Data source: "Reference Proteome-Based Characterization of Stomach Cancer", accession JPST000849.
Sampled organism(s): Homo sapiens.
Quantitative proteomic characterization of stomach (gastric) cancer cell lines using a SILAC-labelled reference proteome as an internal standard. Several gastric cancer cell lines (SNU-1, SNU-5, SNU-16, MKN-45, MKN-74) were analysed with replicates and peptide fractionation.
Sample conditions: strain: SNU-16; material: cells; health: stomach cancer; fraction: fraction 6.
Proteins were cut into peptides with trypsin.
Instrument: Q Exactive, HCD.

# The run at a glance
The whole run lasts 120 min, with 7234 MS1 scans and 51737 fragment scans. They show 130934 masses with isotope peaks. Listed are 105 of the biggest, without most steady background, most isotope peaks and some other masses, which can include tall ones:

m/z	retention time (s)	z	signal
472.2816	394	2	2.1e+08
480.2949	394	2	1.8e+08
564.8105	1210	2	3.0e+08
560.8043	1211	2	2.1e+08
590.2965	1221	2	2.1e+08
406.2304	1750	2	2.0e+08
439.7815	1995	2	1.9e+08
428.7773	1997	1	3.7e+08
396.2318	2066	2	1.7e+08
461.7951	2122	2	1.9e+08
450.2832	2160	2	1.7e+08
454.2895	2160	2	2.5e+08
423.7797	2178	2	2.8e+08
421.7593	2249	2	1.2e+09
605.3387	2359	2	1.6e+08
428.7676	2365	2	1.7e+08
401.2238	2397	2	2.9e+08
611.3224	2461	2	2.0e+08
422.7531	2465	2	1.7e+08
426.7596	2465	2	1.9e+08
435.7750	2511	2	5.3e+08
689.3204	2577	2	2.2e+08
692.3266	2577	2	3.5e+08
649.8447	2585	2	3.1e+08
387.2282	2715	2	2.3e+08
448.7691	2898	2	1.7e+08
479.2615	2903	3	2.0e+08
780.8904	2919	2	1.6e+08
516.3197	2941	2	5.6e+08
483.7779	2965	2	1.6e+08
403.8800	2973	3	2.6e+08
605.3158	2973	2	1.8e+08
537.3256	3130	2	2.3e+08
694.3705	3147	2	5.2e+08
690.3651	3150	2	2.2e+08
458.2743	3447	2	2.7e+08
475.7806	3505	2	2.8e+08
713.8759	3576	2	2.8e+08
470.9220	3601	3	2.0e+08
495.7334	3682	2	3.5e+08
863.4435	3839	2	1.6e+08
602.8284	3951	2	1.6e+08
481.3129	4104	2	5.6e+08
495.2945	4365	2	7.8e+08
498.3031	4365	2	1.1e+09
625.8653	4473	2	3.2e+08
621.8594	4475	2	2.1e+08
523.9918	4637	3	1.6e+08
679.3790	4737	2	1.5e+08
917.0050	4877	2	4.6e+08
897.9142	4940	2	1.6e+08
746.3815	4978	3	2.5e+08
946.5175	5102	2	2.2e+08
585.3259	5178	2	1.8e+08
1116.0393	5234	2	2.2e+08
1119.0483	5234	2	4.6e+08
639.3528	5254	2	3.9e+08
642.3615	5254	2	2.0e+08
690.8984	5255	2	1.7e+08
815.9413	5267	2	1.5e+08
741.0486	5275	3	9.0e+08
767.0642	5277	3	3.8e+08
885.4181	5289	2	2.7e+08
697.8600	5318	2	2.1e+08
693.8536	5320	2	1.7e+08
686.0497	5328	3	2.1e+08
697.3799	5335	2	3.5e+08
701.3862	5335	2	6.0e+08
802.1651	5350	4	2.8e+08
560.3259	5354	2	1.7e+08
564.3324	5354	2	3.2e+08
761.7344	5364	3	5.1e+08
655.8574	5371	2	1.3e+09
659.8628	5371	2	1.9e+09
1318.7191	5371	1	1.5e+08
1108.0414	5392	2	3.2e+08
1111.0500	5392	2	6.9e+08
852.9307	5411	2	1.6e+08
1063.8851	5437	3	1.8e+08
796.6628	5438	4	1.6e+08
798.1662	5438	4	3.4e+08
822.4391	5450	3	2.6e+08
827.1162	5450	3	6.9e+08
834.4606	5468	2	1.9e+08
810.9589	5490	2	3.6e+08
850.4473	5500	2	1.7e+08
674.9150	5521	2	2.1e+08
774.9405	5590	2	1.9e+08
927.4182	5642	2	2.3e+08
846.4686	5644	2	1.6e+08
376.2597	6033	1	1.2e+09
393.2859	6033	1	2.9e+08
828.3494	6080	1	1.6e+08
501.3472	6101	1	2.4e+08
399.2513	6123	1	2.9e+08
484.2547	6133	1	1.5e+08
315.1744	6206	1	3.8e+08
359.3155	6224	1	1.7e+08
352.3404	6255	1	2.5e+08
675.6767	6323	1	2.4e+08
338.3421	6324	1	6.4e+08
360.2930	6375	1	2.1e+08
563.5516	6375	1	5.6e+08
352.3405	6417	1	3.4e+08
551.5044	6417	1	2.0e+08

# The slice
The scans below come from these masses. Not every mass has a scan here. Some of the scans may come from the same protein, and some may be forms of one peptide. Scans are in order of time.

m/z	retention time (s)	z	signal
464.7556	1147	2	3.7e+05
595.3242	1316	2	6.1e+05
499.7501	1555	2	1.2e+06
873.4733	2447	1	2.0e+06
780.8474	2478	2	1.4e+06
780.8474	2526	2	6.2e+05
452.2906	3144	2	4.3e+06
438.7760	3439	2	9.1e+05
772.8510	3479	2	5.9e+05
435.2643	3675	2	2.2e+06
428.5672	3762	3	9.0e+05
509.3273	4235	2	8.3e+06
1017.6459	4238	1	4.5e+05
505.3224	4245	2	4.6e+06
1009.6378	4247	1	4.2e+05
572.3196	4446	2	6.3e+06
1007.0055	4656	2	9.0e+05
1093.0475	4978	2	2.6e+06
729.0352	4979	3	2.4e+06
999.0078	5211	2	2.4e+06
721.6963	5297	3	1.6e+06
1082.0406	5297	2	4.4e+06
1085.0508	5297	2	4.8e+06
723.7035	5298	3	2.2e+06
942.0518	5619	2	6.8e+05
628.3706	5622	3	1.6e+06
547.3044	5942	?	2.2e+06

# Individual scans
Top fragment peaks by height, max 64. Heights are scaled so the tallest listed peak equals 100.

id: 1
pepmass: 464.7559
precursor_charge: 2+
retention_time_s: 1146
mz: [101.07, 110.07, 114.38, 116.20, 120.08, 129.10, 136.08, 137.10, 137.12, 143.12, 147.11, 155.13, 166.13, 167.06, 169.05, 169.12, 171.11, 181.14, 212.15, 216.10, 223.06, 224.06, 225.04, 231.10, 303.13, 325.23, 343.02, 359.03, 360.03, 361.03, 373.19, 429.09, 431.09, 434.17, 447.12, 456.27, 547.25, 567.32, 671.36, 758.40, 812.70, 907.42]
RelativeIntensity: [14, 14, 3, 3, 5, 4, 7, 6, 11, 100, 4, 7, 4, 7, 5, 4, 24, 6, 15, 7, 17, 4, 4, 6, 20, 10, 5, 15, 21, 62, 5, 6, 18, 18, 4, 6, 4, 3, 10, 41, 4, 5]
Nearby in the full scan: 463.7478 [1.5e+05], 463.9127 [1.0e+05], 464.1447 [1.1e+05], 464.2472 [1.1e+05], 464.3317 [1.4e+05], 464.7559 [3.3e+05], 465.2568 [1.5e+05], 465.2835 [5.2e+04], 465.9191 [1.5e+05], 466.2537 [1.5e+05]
Labelled peaks: 155.13 (y1); 212.15 (y2); 325.23 (y3); 456.27 (y4); 671.36 (y6); 758.40 (y7); 171.11 (b2); 137.12 (y1-H2O); 143.12 (a2); 216.10 (internal SQ); 303.13 (internal SSQ); 373.19 (internal QMI); 434.17 (internal SSQM); 101.07 (Imm-Q)
Candidate: AVSSQMIGK[+8.0142] (0.99)
Protein: Succinate--CoA ligase [ADP-forming] subunit beta, mitochondrial (SUCLA2, Q9P2R7)

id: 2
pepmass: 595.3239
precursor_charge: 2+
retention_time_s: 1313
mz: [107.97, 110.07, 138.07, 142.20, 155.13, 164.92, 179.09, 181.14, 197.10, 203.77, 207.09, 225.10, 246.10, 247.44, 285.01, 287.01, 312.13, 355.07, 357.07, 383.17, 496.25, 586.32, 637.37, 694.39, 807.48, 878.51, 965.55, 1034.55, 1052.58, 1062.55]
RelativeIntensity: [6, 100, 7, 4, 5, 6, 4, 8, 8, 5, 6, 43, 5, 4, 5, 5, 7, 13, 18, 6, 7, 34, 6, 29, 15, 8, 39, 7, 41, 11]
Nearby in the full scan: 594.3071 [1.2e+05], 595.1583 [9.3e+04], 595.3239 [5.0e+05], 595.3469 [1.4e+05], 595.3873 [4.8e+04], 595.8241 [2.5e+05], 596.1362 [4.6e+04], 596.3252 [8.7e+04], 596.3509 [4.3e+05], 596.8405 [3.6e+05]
Labelled peaks: 181.14 (y1); 637.37 (y7); 694.39 (y8); 807.48 (y9); 878.51 (y10); 965.55 (y11); 1052.58 (y12); 225.10 (b2); 312.13 (b3); 383.17 (b4); 496.25 (b5); 207.09 (b2-H2O); 197.10 (a2); 586.32 (precursor-H2O++); 110.07 (Imm-H)
Candidate: HSSALGGASLGAR[+6.0201] (0.99)
Protein: N-acetyl-D-glucosamine kinase (NAGK, Q9UJ70)

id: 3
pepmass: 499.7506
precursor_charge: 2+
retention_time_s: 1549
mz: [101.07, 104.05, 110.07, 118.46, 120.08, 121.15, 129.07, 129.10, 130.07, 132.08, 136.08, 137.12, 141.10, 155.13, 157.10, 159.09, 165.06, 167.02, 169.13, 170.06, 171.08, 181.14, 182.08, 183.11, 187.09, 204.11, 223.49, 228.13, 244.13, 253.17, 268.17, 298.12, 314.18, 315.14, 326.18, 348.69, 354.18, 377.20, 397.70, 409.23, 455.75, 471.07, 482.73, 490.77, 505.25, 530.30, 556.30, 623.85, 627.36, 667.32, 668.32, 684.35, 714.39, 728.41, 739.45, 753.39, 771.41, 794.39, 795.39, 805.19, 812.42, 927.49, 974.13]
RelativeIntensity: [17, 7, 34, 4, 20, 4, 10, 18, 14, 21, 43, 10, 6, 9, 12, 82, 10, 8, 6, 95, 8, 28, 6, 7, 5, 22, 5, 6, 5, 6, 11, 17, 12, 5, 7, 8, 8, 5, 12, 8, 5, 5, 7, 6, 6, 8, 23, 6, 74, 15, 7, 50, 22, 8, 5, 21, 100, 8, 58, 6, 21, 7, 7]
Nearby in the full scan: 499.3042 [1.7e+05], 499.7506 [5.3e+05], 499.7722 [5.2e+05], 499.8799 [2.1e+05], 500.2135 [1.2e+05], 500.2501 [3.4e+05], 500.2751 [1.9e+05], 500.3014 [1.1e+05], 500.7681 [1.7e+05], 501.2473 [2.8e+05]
Labelled peaks: 181.14 (y1); 409.23 (y3); 556.30 (y4); 684.35 (y5); 812.42 (y6); 315.14 (b2); 667.32 (y5-NH3); 795.39 (y6-NH3); 298.12 (b2-NH3); 101.07 (Imm-Q); 120.08 (Imm-F); 159.09 (Imm-W)
Candidate: WQQFNNR[+6.0201] (0.99)
Protein: Survival of motor neuron-related-splicing factor 30 (SMNDC1, O75940)

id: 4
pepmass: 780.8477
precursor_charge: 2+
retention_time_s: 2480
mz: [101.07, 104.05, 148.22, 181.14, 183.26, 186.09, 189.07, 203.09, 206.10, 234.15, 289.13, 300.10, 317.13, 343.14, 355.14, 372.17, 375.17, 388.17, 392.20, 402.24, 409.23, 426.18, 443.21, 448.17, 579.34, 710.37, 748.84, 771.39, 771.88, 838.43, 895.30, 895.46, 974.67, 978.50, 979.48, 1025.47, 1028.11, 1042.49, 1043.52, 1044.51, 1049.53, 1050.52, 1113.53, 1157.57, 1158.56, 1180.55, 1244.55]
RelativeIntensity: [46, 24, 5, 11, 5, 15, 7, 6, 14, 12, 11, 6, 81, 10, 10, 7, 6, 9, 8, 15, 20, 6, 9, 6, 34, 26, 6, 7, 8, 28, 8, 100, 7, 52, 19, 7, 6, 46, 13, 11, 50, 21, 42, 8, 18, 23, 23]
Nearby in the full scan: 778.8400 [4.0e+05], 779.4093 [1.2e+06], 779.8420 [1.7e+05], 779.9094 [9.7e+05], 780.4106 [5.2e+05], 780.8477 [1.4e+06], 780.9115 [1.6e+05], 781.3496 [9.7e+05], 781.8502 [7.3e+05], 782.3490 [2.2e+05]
Labelled peaks: 181.14 (y1); 409.23 (y3); 579.34 (y5); 710.37 (y6); 838.43 (y8); 895.46 (y9); 1042.49 (y10); 1113.53 (y11); 189.07 (b2); 317.13 (b3); 448.17 (b4); 392.20 (y3-NH3); 978.50 (y10-CH4SO); 1025.47 (y10-NH3); 1049.53 (y11-CH4SO); 300.10 (b3-NH3); 289.13 (a3); 186.09 (internal GQ); 203.09 (internal MA); 388.17 (internal GQMA); 101.07 (Imm-Q); 104.05 (Imm-M)
Candidate: MGQMAM[+15.9949]GGAMGINNR[+6.0201] (0.99)
Protein: Non-POU domain-containing octamer-binding protein (NONO, Q15233)

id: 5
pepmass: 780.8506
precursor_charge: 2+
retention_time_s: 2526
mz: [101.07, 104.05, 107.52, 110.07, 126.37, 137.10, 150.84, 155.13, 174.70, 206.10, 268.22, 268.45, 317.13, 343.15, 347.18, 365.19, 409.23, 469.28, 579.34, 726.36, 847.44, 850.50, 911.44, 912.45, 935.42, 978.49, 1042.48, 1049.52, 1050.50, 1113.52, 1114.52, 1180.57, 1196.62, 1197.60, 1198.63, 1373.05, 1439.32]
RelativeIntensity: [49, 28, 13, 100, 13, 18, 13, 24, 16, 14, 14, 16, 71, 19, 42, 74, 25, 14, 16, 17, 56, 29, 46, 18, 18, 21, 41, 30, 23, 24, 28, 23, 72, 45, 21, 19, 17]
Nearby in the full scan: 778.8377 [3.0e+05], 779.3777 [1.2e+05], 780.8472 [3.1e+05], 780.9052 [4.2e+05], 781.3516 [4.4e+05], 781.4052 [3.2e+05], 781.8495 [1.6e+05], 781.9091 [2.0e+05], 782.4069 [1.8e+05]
The same precursor as scan 4. A modification may sit on another residue here, which would move the fragments between the two sites. Shared peaks include scan 4's b3, y3, y5, y10 and y11.
Labelled peaks: 409.23 (y3); 579.34 (y5); 726.36 (y6); 911.44 (y9); 1042.48 (y10); 1113.52 (y11); 317.13 (b3); 847.44 (y9-CH4SO); 978.49 (y10-CH4SO); 1049.52 (y11-CH4SO); 101.07 (Imm-Q); 104.05 (Imm-M); 1114.52 (y11 isotope)
Candidate: MGQMAMGGAM[+15.9949]GINNR[+6.0201] (0.99)
Protein: Non-POU domain-containing octamer-binding protein (NONO, Q15233)

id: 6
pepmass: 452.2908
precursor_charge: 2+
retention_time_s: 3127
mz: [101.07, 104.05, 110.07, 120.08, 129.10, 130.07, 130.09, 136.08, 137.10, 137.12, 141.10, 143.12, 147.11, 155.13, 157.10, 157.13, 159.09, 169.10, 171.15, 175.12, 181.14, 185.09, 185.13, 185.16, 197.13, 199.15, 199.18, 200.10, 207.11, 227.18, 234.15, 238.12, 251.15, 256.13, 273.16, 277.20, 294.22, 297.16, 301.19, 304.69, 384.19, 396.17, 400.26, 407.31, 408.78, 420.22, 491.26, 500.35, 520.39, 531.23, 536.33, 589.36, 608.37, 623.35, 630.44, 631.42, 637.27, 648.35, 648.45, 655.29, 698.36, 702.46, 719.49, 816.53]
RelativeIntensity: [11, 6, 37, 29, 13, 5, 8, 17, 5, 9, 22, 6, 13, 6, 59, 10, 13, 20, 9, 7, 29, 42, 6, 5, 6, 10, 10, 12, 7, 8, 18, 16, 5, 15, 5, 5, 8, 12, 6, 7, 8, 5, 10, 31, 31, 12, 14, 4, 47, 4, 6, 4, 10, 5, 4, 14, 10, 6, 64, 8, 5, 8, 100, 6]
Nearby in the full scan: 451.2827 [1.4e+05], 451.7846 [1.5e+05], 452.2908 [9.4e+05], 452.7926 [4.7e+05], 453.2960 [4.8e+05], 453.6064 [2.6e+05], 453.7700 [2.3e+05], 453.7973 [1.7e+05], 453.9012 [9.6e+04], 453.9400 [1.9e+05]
Labelled peaks: 181.14 (y1); 294.22 (y2); 407.31 (y3); 520.39 (y4); 648.45 (y5); 719.49 (y6); 408.78 (y7++); 185.09 (b2); 256.13 (b3); 384.19 (b4); 277.20 (y2-NH3); 631.42 (y5-NH3); 702.46 (y6-NH3); 400.26 (y7-NH3++); 238.12 (b3-H2O); 157.10 (a2); 141.10 (internal PA-CO); 169.10 (internal PA); 199.18 (internal IL-CO); 200.10 (internal AQ); 227.18 (internal IL); 297.16 (internal PAQ); 101.07 (Imm-Q)
Candidate: SPAQILLR[+6.0201] (0.95)
Protein: Aldo-keto reductase family 1 member A1 (AKR1A1, P14550) (or a close relative)

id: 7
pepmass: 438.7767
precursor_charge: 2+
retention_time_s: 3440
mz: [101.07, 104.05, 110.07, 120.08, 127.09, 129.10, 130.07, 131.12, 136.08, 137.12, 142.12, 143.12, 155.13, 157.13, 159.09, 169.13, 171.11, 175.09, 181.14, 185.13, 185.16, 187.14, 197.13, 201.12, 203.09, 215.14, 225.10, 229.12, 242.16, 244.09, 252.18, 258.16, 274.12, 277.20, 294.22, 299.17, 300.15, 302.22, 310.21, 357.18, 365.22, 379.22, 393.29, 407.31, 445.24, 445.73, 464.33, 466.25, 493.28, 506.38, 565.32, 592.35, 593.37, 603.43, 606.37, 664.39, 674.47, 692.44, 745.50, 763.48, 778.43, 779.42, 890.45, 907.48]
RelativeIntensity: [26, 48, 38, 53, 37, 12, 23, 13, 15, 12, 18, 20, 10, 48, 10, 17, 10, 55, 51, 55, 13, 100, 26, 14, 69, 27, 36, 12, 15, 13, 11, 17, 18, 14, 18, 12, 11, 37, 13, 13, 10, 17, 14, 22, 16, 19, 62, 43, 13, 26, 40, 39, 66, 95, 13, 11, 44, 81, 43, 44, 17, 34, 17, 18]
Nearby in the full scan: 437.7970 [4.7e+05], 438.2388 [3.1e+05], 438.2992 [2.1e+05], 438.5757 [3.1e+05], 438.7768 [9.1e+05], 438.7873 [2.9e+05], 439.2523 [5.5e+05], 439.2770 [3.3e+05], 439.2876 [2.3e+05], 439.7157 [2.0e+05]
Labelled peaks: 181.14 (y1); 294.22 (y2); 407.31 (y3); 506.38 (y4); 603.43 (y5); 302.22 (y5++); 674.47 (y6); 745.50 (y7); 203.09 (b2); 274.12 (b3); 277.20 (y2-NH3); 565.32 (b6-H2O); 175.09 (a2); 310.21 (internal PVL); 104.05 (Imm-M)
Candidate: MAAPVLLR[+6.0201] (0.99)
Protein: Vitamin K epoxide reductase complex subunit 1-like protein 1 (VKORC1L1, Q8N0U8)

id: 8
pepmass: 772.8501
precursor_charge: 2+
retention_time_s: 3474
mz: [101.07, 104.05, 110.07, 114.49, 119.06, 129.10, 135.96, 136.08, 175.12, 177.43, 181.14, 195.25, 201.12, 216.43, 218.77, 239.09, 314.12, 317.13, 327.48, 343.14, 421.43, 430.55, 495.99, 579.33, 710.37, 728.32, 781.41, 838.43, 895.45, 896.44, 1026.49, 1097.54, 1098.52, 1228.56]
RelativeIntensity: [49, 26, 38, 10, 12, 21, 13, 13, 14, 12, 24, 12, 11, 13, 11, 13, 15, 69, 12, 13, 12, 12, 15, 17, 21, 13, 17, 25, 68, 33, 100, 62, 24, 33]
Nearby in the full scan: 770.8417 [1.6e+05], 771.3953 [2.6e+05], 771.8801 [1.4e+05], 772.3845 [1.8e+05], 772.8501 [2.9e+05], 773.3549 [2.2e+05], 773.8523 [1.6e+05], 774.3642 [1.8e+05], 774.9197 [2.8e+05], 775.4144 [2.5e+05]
Compared with scan 4, this peptide measures about 16.00 Da lighter. Recurring here: scan 4's b3, y1, y5, y6, y8 and y9. Shifted by that mass: that scan's y10 to 1026.49, y11 to 1097.54.
Labelled peaks: 181.14 (y1); 579.33 (y5); 710.37 (y6); 781.41 (y7); 838.43 (y8); 895.45 (y9); 1026.49 (y10); 1097.54 (y11); 1228.56 (y12); 317.13 (b3); 101.07 (Imm-Q); 104.05 (Imm-M)
Candidate: MGQMAMGGAMGINNR[+6.0201] (0.99)
Protein: Non-POU domain-containing octamer-binding protein (NONO, Q15233)

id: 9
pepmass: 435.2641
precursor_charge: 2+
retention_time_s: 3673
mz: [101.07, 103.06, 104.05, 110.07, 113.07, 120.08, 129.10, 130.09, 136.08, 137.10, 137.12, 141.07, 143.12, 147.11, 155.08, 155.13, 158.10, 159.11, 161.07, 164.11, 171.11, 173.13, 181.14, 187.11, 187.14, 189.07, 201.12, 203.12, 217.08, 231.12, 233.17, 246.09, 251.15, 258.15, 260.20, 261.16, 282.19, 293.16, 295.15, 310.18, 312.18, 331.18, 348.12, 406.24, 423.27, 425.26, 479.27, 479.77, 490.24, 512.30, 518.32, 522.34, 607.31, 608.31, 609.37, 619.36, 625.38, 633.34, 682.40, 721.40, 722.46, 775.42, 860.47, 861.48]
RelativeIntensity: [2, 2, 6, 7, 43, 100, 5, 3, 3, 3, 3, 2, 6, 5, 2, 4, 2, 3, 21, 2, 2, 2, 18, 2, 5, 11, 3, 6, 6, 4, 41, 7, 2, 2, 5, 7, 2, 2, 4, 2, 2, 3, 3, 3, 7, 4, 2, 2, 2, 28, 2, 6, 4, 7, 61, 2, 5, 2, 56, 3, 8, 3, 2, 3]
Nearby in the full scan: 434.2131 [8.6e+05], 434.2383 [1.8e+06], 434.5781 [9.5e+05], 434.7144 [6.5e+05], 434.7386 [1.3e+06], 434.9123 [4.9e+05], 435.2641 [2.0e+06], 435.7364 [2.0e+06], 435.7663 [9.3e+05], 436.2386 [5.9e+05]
Labelled peaks: 181.14 (y1); 310.18 (y2); 423.27 (y3); 522.34 (y4); 609.37 (y5); 722.46 (y6); 261.16 (b2); 164.11 (y1-NH3); 293.16 (y2-NH3); 406.24 (y3-NH3); 233.17 (a2); 159.11 (internal SV-CO); 173.13 (internal LS-CO); 187.11 (internal SV); 201.12 (internal LS); 120.08 (Imm-F)
Candidate: FLSVLER[+6.0201] (0.99)
Protein: Epoxide hydrolase 1 (EPHX1, P07099)

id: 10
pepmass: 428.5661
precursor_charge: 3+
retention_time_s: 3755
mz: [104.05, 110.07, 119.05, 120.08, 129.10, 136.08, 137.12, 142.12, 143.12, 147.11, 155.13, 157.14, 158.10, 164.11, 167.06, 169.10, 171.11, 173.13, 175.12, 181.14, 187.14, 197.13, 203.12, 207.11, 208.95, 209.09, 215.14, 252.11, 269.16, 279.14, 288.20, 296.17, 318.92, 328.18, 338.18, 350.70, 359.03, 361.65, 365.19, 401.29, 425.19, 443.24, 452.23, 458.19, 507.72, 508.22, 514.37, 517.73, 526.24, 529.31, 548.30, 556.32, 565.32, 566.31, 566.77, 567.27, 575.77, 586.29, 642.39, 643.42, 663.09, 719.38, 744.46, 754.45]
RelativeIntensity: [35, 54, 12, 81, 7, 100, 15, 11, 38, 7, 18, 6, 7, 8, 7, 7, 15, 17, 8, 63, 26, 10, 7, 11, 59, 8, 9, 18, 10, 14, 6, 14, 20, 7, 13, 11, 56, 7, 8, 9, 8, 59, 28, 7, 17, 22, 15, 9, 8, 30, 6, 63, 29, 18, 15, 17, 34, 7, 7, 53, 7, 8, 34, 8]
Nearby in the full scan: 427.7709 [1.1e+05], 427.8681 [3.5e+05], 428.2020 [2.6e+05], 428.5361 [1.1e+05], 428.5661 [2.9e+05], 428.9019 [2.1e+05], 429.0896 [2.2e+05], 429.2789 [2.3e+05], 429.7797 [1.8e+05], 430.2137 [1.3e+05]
Labelled peaks: 181.14 (y1); 296.17 (y2); 443.24 (y3); 556.32 (y4); 719.38 (y5); 338.18 (b3); 452.23 (b4); 565.32 (b5); 164.11 (y1-NH3); 279.14 (y2-NH3); 173.13 (a2); 252.11 (internal HN); 365.19 (internal HNL); 110.07 (Imm-H); 120.08 (Imm-F); 136.08 (Imm-Y)
Candidate: TVHNLYLFDR[+6.0201] (0.99)
Protein: Trafficking protein particle complex subunit 1 (TRAPPC1, Q9Y5R8)

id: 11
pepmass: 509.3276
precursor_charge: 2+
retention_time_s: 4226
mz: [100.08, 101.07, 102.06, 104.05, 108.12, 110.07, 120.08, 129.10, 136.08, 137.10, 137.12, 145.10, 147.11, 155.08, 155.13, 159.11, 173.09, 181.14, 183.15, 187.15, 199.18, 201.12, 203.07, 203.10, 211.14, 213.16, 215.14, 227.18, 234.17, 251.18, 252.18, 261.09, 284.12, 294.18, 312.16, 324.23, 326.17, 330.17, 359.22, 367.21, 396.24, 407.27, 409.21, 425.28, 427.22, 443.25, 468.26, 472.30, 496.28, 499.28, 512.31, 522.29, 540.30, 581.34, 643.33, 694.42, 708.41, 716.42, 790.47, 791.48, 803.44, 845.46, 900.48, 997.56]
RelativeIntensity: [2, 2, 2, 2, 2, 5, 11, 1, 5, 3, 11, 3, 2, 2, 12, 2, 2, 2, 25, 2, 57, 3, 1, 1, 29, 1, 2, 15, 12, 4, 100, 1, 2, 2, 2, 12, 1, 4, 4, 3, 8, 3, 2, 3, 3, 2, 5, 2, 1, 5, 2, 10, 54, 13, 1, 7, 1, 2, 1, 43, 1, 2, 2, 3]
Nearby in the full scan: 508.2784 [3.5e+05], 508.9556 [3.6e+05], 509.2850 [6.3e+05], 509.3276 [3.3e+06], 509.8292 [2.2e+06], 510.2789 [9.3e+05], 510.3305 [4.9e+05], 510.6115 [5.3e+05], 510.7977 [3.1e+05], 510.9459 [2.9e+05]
Labelled peaks: 155.13 (y1); 252.18 (y2); 367.21 (y3); 468.26 (y4); 581.34 (y5); 694.42 (y6); 791.48 (y7); 396.24 (y7++); 227.18 (b2); 324.23 (b3); 137.12 (y1-H2O); 234.17 (y2-H2O); 199.18 (a2); 183.15 (internal IP-CO); 211.14 (internal IP); 215.14 (internal LT); 312.16 (internal LTD-H2O); 330.17 (internal LTD); 427.22 (internal LTDP); 443.25 (internal LLTD); 540.30 (internal PLLTD)
Candidate: IIPLLTDPK[+8.0142] (0.99)
Protein: Epoxide hydrolase 1 (EPHX1, P07099)

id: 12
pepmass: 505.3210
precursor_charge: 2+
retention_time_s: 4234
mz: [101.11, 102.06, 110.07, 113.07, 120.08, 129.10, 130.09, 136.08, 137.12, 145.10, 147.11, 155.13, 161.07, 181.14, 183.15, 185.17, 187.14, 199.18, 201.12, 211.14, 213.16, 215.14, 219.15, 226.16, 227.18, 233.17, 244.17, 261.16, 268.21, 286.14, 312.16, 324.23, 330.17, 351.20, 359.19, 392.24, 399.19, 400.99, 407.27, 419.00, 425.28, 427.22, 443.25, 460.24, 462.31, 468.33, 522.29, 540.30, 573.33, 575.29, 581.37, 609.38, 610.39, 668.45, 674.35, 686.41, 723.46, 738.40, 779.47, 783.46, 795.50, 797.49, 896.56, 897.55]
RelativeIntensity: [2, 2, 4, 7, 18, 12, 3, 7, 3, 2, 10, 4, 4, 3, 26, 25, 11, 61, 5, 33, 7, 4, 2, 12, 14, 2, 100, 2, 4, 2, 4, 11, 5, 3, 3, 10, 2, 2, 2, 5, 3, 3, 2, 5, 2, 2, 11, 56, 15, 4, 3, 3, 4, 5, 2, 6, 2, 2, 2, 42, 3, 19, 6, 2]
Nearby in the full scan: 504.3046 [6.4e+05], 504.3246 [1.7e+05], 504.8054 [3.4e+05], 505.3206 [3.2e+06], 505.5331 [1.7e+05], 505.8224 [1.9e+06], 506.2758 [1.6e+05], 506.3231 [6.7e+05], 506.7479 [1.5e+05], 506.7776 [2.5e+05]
Against scan 11, this peptide measures about 8.01 Da lighter. Recurring here: that scan's b2 and b3. Shifted by that mass: scan 11's y1 to 147.11, y2 to 244.17, y3 to 359.19, y4 to 460.24, y5 to 573.33.
Labelled peaks: 147.11 (y1); 244.17 (y2); 359.19 (y3); 460.24 (y4); 573.33 (y5); 686.41 (y6); 783.46 (y7); 392.24 (y7++); 896.56 (y8); 227.18 (b2); 324.23 (b3); 129.10 (y1-H2O); 130.09 (y1-NH3); 226.16 (y2-H2O); 199.18 (a2); 183.15 (internal IP-CO); 187.14 (internal LT-CO); 211.14 (internal IP); 215.14 (internal LT); 312.16 (internal LTD-H2O); 330.17 (internal LTD); 425.28 (internal PLLT); 427.22 (internal LTDP); 443.25 (internal LLTD); 540.30 (internal PLLTD); 101.11 (Imm-K)
Candidate: IIPLLTDPK (0.99)
Protein: Epoxide hydrolase 1 (EPHX1, P07099)

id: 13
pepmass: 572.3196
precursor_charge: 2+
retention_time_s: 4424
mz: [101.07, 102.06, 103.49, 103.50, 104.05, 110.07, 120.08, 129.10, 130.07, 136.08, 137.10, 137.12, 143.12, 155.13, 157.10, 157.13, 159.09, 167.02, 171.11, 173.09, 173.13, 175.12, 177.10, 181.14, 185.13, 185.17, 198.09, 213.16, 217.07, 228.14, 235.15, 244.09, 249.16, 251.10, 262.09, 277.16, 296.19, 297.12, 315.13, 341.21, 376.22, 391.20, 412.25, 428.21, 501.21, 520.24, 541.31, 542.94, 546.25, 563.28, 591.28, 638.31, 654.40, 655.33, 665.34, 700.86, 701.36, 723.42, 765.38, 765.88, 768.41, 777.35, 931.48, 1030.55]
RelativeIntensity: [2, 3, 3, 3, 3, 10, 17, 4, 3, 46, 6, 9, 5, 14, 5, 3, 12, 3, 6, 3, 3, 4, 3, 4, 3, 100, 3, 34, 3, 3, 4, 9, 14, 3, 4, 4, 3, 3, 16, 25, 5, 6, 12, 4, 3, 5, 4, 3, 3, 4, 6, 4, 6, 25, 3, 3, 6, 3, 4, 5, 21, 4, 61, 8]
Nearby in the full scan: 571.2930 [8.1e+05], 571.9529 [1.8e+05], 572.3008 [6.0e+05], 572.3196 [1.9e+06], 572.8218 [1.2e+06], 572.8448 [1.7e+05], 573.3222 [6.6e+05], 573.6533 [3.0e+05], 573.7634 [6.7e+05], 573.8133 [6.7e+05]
Labelled peaks: 155.13 (y1); 341.21 (y2); 412.25 (y3); 655.33 (y5); 768.41 (y6); 931.48 (y7); 1030.55 (y8); 213.16 (b2); 376.22 (b3); 137.12 (y1-H2O); 638.31 (y5-NH3); 185.17 (a2); 228.14 (internal LN); 244.09 (internal NE); 249.16 (internal YL-CO); 277.16 (internal YL); 297.12 (internal NEA-H2O); 315.13 (internal NEA); 391.20 (internal YLN); 428.21 (internal LNEA); 501.21 (internal NEAW); 520.24 (internal YLNE); 102.06 (Imm-E); 136.08 (Imm-Y); 159.09 (Imm-W)
Candidate: LVYLNEAWK[+8.0142] (0.99)
Protein: Vitamin K epoxide reductase complex subunit 1-like protein 1 (VKORC1L1, Q8N0U8)

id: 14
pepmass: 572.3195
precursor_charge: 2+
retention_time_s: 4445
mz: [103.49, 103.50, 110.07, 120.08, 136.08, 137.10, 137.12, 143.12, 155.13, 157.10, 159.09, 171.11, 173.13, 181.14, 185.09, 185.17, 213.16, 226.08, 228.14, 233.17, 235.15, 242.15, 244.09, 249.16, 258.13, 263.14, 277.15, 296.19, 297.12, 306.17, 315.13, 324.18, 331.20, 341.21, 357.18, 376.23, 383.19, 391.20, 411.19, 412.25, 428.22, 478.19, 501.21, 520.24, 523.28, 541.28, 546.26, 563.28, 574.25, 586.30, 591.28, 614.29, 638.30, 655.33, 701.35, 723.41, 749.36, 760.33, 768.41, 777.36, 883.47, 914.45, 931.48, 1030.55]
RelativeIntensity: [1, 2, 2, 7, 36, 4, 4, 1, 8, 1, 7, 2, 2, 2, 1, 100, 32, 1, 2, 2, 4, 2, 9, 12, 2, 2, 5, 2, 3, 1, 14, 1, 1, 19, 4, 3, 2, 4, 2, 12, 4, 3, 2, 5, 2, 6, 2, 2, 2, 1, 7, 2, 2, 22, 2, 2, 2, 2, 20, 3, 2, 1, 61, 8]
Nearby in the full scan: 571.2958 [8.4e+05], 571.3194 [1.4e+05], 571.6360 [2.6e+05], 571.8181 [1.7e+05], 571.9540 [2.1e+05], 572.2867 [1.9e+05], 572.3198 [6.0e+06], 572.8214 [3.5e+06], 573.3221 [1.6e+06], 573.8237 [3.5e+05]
Same precursor as scan 13 and at about the same time. Recurring here: scan 13's b3, y1, y2, y3, y5, y6, y7 and y8.
Labelled peaks: 155.13 (y1); 341.21 (y2); 412.25 (y3); 541.28 (y4); 655.33 (y5); 768.41 (y6); 931.48 (y7); 1030.55 (y8); 213.16 (b2); 376.23 (b3); 137.12 (y1-H2O); 324.18 (y2-NH3); 523.28 (y4-H2O); 638.30 (y5-NH3); 914.45 (y7-NH3); 185.17 (a2); 226.08 (internal NE-H2O); 228.14 (internal LN); 235.15 (internal VY-CO); 244.09 (internal NE); 249.16 (internal YL-CO); 258.13 (internal AW); 263.14 (internal VY); 277.15 (internal YL); 297.12 (internal NEA-H2O); 315.13 (internal NEA); 357.18 (internal LNE); 391.20 (internal YLN); 428.22 (internal LNEA); 501.21 (internal NEAW); 520.24 (internal YLNE); 136.08 (Imm-Y); 159.09 (Imm-W)
Candidate: LVYLNEAWK[+8.0142] (0.99)
Protein: Vitamin K epoxide reductase complex subunit 1-like protein 1 (VKORC1L1, Q8N0U8)

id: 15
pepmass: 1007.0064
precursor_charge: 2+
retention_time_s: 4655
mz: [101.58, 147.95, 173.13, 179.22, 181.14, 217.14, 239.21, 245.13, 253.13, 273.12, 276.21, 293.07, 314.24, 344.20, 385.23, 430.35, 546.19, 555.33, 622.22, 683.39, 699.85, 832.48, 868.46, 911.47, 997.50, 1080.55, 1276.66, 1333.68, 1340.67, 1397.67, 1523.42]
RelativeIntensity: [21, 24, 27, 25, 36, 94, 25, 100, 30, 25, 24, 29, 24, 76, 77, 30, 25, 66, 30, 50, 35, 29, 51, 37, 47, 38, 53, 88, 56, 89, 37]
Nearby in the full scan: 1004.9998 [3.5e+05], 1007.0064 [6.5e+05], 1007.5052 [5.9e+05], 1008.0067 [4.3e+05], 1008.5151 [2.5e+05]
Labelled peaks: 181.14 (y1); 385.23 (y3); 555.33 (y5); 683.39 (y6); 868.46 (y8); 997.50 (y9); 1340.67 (y12); 1397.67 (y13); 245.13 (b2); 344.20 (b3); 1080.55 (y10-CH4SO); 1276.66 (y12-CH4SO); 217.14 (a2); 273.12 (internal SGQ)
Candidate: MLVSGQGPVM[+15.9949]ENAQGLGFR[+6.0201] (0.99)
Protein: Haloacid dehalogenase-like hydrolase domain-containing 5 (HDHD5, Q9BXW7)

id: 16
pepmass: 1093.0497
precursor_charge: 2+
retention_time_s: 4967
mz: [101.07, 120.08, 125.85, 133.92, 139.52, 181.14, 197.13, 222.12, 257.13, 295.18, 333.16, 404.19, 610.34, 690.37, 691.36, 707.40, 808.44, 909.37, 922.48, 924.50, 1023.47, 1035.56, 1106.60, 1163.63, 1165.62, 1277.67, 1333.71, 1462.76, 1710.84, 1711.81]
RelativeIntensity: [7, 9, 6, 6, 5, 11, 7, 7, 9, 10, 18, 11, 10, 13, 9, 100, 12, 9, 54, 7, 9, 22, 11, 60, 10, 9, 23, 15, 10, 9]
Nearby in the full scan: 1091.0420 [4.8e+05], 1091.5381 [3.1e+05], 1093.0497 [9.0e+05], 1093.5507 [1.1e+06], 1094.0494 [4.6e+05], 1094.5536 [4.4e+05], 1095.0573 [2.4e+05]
Labelled peaks: 181.14 (y1); 295.18 (y2); 610.34 (y5); 707.40 (y6); 808.44 (y7); 922.48 (y9); 1035.56 (y10); 1106.60 (y11); 1163.63 (y12); 1333.71 (y14); 1462.76 (y15); 1710.84 (y17); 333.16 (b3); 404.19 (b4); 909.37 (b9); 690.37 (y6-NH3); 257.13 (internal GQA); 101.07 (Imm-Q); 120.08 (Imm-F)
Candidate: FGQAATM[+15.9949]EGIGAIGGTPPAFNR[+6.0201] (0.99)
Protein: Non-POU domain-containing octamer-binding protein (NONO, Q15233)

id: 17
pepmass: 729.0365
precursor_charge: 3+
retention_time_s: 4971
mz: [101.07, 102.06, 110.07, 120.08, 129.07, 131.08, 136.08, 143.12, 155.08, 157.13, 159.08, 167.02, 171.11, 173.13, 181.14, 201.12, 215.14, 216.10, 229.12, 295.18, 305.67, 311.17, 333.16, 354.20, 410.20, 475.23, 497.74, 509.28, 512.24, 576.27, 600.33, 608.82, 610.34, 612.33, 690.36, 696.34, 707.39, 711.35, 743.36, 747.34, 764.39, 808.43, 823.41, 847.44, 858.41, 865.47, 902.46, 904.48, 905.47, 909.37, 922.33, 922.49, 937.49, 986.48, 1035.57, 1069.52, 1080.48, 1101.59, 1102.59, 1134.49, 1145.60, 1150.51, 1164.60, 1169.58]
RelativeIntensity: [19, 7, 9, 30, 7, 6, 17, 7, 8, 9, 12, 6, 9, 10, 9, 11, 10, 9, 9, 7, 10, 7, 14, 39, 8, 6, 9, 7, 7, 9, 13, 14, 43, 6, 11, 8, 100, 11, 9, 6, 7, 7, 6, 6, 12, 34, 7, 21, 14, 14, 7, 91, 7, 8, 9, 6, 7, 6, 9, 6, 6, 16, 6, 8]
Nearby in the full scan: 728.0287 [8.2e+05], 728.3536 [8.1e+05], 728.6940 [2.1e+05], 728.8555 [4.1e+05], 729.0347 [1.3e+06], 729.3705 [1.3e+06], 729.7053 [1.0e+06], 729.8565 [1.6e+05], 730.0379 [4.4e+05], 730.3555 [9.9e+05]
The same neutral mass as scan 16, at another charge and at about the same time. Shared peaks include that scan's b9, y1, y2, y5, y6, y7, y9 and y10.
Labelled peaks: 181.14 (y1); 295.18 (y2); 610.34 (y5); 305.67 (y5++); 707.39 (y6); 354.20 (y6++); 808.43 (y7); 865.47 (y8); 922.49 (y9); 1035.57 (y10); 333.16 (b3); 475.23 (b5); 576.27 (b6); 909.37 (b9); 690.36 (y6-NH3); 904.48 (y9-H2O); 905.47 (y9-NH3); 509.28 (y10-H2O++); 1145.60 (y12-H2O); 129.07 (internal GA); 131.08 (internal GT-CO); 143.12 (internal GI-CO); 159.08 (internal GT); 171.11 (internal GI); 216.10 (internal GGT); 101.07 (Imm-Q); 102.06 (Imm-E); 120.08 (Imm-F)
Candidate: FGQAATM[+15.9949]EGIGAIGGTPPAFNR[+6.0201] (0.99)
Protein: Non-POU domain-containing octamer-binding protein (NONO, Q15233)

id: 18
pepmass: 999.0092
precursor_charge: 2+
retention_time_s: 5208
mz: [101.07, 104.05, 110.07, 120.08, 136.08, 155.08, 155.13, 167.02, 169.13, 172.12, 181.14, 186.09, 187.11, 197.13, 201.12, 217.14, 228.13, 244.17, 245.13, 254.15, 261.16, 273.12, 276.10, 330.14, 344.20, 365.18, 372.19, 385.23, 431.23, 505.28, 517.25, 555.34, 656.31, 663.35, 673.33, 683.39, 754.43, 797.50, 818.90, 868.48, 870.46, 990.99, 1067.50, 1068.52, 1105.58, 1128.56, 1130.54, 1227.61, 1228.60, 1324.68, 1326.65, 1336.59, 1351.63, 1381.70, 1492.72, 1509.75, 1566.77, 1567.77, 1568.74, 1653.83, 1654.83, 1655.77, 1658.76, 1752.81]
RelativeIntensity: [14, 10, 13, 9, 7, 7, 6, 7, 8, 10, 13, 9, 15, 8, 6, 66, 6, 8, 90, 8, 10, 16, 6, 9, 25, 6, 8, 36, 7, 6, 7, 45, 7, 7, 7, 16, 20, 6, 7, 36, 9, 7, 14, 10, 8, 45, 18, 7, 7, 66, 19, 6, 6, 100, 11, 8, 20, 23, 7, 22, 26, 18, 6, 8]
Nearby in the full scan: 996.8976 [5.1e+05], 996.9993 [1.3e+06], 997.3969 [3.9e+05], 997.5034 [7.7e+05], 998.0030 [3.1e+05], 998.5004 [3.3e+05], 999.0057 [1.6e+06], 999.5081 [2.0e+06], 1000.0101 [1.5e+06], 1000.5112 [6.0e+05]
Against scan 15, this peptide measures about 15.99 Da lighter. The peaks in common include scan 15's b2, b3, y1, y3, y5, y6 and y8. Moved by the same mass: that scan's y12 to 1324.68, y13 to 1381.70.
Labelled peaks: 181.14 (y1); 385.23 (y3); 555.34 (y5); 683.39 (y6); 754.43 (y7); 868.48 (y8); 1128.56 (y10); 1227.61 (y11); 1324.68 (y12); 1381.70 (y13); 1509.75 (y14); 1566.77 (y15); 1653.83 (y16); 245.13 (b2); 344.20 (b3); 431.23 (b4); 673.33 (b7); 1492.72 (y14-NH3); 818.90 (y16-NH3++); 656.31 (b7-NH3); 217.14 (a2); 155.08 (internal GP); 169.13 (internal PV-CO); 186.09 (internal GQ); 187.11 (internal VS); 197.13 (internal PV); 228.13 (internal GLG); 254.15 (internal GPV); 273.12 (internal SGQ); 330.14 (internal SGQG); 372.19 (internal VSGQ); 101.07 (Imm-Q); 104.05 (Imm-M); 120.08 (Imm-F); 1567.77 (y15 isotope); 1654.83 (y16 isotope)
Candidate: MLVSGQGPVMENAQGLGFR[+6.0201] (0.99)
Protein: Haloacid dehalogenase-like hydrolase domain-containing 5 (HDHD5, Q9BXW7)

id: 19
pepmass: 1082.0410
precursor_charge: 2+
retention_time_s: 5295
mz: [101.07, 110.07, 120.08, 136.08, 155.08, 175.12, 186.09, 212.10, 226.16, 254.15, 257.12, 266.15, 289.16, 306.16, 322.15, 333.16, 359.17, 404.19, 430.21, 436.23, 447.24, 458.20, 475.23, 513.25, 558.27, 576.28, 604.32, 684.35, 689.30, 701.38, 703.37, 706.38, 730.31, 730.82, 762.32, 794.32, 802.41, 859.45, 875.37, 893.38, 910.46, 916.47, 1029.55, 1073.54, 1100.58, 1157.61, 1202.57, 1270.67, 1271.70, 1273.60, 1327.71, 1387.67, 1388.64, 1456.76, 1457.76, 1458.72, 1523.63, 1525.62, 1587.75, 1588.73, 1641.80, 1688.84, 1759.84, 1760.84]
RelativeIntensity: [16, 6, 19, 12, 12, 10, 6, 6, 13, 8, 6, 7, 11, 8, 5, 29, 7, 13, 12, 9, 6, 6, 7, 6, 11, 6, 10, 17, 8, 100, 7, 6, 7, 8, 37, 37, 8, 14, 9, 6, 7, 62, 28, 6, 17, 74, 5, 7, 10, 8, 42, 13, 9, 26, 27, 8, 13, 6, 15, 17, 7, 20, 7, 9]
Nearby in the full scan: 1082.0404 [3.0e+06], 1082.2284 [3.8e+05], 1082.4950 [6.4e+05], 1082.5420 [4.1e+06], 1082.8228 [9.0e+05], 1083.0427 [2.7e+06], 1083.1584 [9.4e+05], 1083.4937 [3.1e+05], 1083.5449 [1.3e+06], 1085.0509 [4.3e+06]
Compared with scan 16, this peptide measures about 22.02 Da lighter. Shared peaks include that scan's b3 and b4. Shifted by that mass: that scan's y17 to 1688.84.
Labelled peaks: 175.12 (y1); 289.16 (y2); 436.23 (y3); 604.32 (y5); 701.38 (y6); 802.41 (y7); 859.45 (y8); 916.47 (y9); 1029.55 (y10); 1100.58 (y11); 1157.61 (y12); 1327.71 (y14); 1456.76 (y15); 1688.84 (y17); 333.16 (b3); 404.19 (b4); 475.23 (b5); 576.28 (b6); 893.38 (b9); 684.35 (y6-NH3); 458.20 (b5-NH3); 558.27 (b6-H2O); 689.30 (b7-H2O); 875.37 (b9-H2O); 447.24 (a5); 1073.54 (precursor-NH3++); 186.09 (internal GQ); 257.12 (internal GQA); 266.15 (internal PPA); 430.21 (internal PAFN); 101.07 (Imm-Q); 120.08 (Imm-F); 1457.76 (y15 isotope)
Candidate: FGQAATMEGIGAIGGTPPAFNR (0.99)
Protein: Non-POU domain-containing octamer-binding protein (NONO, Q15233)

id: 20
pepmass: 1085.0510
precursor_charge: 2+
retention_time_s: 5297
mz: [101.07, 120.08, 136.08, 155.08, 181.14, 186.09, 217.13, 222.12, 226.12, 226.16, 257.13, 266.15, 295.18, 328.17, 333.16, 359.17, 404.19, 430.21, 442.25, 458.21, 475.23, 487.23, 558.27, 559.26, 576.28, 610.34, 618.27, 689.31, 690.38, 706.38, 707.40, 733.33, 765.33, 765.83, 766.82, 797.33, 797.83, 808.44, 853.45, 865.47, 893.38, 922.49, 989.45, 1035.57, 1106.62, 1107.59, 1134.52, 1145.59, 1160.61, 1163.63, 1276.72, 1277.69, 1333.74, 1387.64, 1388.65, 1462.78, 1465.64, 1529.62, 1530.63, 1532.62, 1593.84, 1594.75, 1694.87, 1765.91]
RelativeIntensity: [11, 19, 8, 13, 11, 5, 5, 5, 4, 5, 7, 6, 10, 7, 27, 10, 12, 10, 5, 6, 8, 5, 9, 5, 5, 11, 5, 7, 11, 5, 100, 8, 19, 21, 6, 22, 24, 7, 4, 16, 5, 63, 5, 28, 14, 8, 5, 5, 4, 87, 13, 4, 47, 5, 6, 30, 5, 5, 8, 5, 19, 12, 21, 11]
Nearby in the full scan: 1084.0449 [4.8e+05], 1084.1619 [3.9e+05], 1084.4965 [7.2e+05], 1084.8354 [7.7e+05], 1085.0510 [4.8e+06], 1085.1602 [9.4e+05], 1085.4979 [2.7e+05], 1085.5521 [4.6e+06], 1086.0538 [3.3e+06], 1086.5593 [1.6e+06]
Relative to scan 19, this peptide measures about 6.02 Da heavier. Shared peaks include scan 19's b3, b4, b5, b6 and b9. Shifted by that mass: scan 19's y1 to 181.14, y2 to 295.18, y3 to 442.25, y5 to 610.34, y6 to 707.40.
Labelled peaks: 181.14 (y1); 295.18 (y2); 442.25 (y3); 610.34 (y5); 707.40 (y6); 808.44 (y7); 865.47 (y8); 922.49 (y9); 1035.57 (y10); 1106.62 (y11); 1163.63 (y12); 1276.72 (y13); 1333.74 (y14); 1462.78 (y15); 1694.87 (y17); 1765.91 (y18); 333.16 (b3); 404.19 (b4); 475.23 (b5); 576.28 (b6); 893.38 (b9); 1134.52 (b12); 458.21 (b5-NH3); 558.27 (b6-H2O); 559.26 (b6-NH3); 689.31 (b7-H2O); 989.45 (b10-NH3); 186.09 (internal GQ); 257.13 (internal GQA); 266.15 (internal PPA); 430.21 (internal PAFN); 101.07 (Imm-Q); 120.08 (Imm-F)
Candidate: FGQAATMEGIGAIGGTPPAFNR[+6.0201] (0.99)
Protein: Non-POU domain-containing octamer-binding protein (NONO, Q15233)

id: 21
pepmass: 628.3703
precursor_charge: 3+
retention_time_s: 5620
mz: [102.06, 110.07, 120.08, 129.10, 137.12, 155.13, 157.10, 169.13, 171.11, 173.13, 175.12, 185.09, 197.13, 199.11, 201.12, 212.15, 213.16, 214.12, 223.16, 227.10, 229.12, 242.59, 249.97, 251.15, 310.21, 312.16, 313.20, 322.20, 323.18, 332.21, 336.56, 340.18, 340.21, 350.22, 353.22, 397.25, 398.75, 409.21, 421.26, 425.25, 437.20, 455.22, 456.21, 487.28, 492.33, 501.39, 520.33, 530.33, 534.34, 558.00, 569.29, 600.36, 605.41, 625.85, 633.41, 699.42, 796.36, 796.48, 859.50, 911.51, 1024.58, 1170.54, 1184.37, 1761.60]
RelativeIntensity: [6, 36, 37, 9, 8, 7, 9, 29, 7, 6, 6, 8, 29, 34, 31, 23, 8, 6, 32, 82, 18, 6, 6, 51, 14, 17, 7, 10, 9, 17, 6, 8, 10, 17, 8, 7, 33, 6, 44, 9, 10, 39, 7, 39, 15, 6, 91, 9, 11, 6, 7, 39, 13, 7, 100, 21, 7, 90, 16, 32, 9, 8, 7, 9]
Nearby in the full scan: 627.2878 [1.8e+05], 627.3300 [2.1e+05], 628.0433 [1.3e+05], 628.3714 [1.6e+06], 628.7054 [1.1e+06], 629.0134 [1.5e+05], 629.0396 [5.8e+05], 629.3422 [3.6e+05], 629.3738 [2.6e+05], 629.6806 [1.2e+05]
Labelled peaks: 155.13 (y1); 212.15 (y2); 340.21 (y3); 487.28 (y4); 600.36 (y5); 699.42 (y6); 796.48 (y7); 398.75 (y7++); 911.51 (y8); 1024.58 (y9); 625.85 (y11++); 251.15 (b2); 350.22 (b3); 421.26 (b4); 520.33 (b5); 633.41 (b6); 859.50 (b8); 137.12 (y1-H2O); 322.20 (y3-H2O); 323.18 (y3-NH3); 332.21 (b3-H2O); 223.16 (a2); 492.33 (a5); 605.41 (a6); 169.13 (internal PV-CO); 171.11 (internal VA); 197.13 (internal PV); 199.11 (internal PE-CO); 201.12 (internal ID-CO); 213.16 (internal IV); 227.10 (internal PE); 229.12 (internal ID); 310.21 (internal VLP); 312.16 (internal DPV); 455.22 (internal PEID); 102.06 (Imm-E); 110.07 (Imm-H); 120.08 (Imm-F)
Candidate: HIVAVLPEIDPVLFQGK[+8.0142] (0.99)
Protein: N-acetyl-D-glucosamine kinase (NAGK, Q9UJ70)

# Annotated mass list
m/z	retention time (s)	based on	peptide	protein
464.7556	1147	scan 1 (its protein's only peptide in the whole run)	AVSSQMIGK[+8.0142]	SUCLA2 (rests on one peptide)
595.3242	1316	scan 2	HSSALGGASLGAR[+6.0201]	NAGK
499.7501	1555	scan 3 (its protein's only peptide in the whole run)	WQQFNNR[+6.0201]	SMNDC1 (rests on one peptide)
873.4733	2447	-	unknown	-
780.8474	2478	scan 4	MGQMAM[+15.9949]GGAMGINNR[+6.0201]	NONO
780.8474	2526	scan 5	MGQMAMGGAM[+15.9949]GINNR[+6.0201]	NONO
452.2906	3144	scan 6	SPAQILLR[+6.0201]	AKR1A1 (or a close relative)
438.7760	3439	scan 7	MAAPVLLR[+6.0201]	VKORC1L1
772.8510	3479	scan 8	MGQMAMGGAMGINNR[+6.0201]	NONO
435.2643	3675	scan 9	FLSVLER[+6.0201]	EPHX1
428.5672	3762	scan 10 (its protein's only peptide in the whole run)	TVHNLYLFDR[+6.0201]	TRAPPC1 (rests on one peptide)
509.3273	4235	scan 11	IIPLLTDPK[+8.0142]	EPHX1
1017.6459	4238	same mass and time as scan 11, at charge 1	IIPLLTDPK[+8.0142]	EPHX1
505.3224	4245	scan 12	IIPLLTDPK	EPHX1
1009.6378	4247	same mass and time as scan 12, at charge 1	IIPLLTDPK	EPHX1
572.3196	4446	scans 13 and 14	LVYLNEAWK[+8.0142]	VKORC1L1
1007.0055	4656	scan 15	MLVSGQGPVM[+15.9949]ENAQGLGFR[+6.0201]	HDHD5
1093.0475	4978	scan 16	FGQAATM[+15.9949]EGIGAIGGTPPAFNR[+6.0201]	NONO
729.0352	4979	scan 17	FGQAATM[+15.9949]EGIGAIGGTPPAFNR[+6.0201]	NONO
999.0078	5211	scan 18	MLVSGQGPVMENAQGLGFR[+6.0201]	HDHD5
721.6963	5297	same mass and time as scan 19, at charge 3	FGQAATMEGIGAIGGTPPAFNR	NONO
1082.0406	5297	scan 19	FGQAATMEGIGAIGGTPPAFNR	NONO
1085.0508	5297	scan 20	FGQAATMEGIGAIGGTPPAFNR[+6.0201]	NONO
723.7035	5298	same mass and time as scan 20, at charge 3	FGQAATMEGIGAIGGTPPAFNR[+6.0201]	NONO
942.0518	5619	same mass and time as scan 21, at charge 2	HIVAVLPEIDPVLFQGK[+8.0142]	NAGK
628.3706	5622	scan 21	HIVAVLPEIDPVLFQGK[+8.0142]	NAGK
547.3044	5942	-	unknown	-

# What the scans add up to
- Scans 2 and 21: 2 peptides of N-acetyl-D-glucosamine kinase (NAGK, Q9UJ70). These scans cover residues 245-261 and 309-321 of its 344 residues.
- Scans 4, 5, 8, 16, 17, 19 and 20: 2 peptides of Non-POU domain-containing octamer-binding protein (NONO, Q15233). These scans cover residues 384-398 and 435-456 of its 471 residues.
- Scans 7, 13 and 14: 2 peptides of Vitamin K epoxide reductase complex subunit 1-like protein 1 (VKORC1L1, Q8N0U8). These scans cover residues 1-8 and 160-168 of its 176 residues.
- Scans 9, 11 and 12: 2 peptides of Epoxide hydrolase 1 (EPHX1, P07099). These scans cover residues 160-168 and 448-454 of its 455 residues.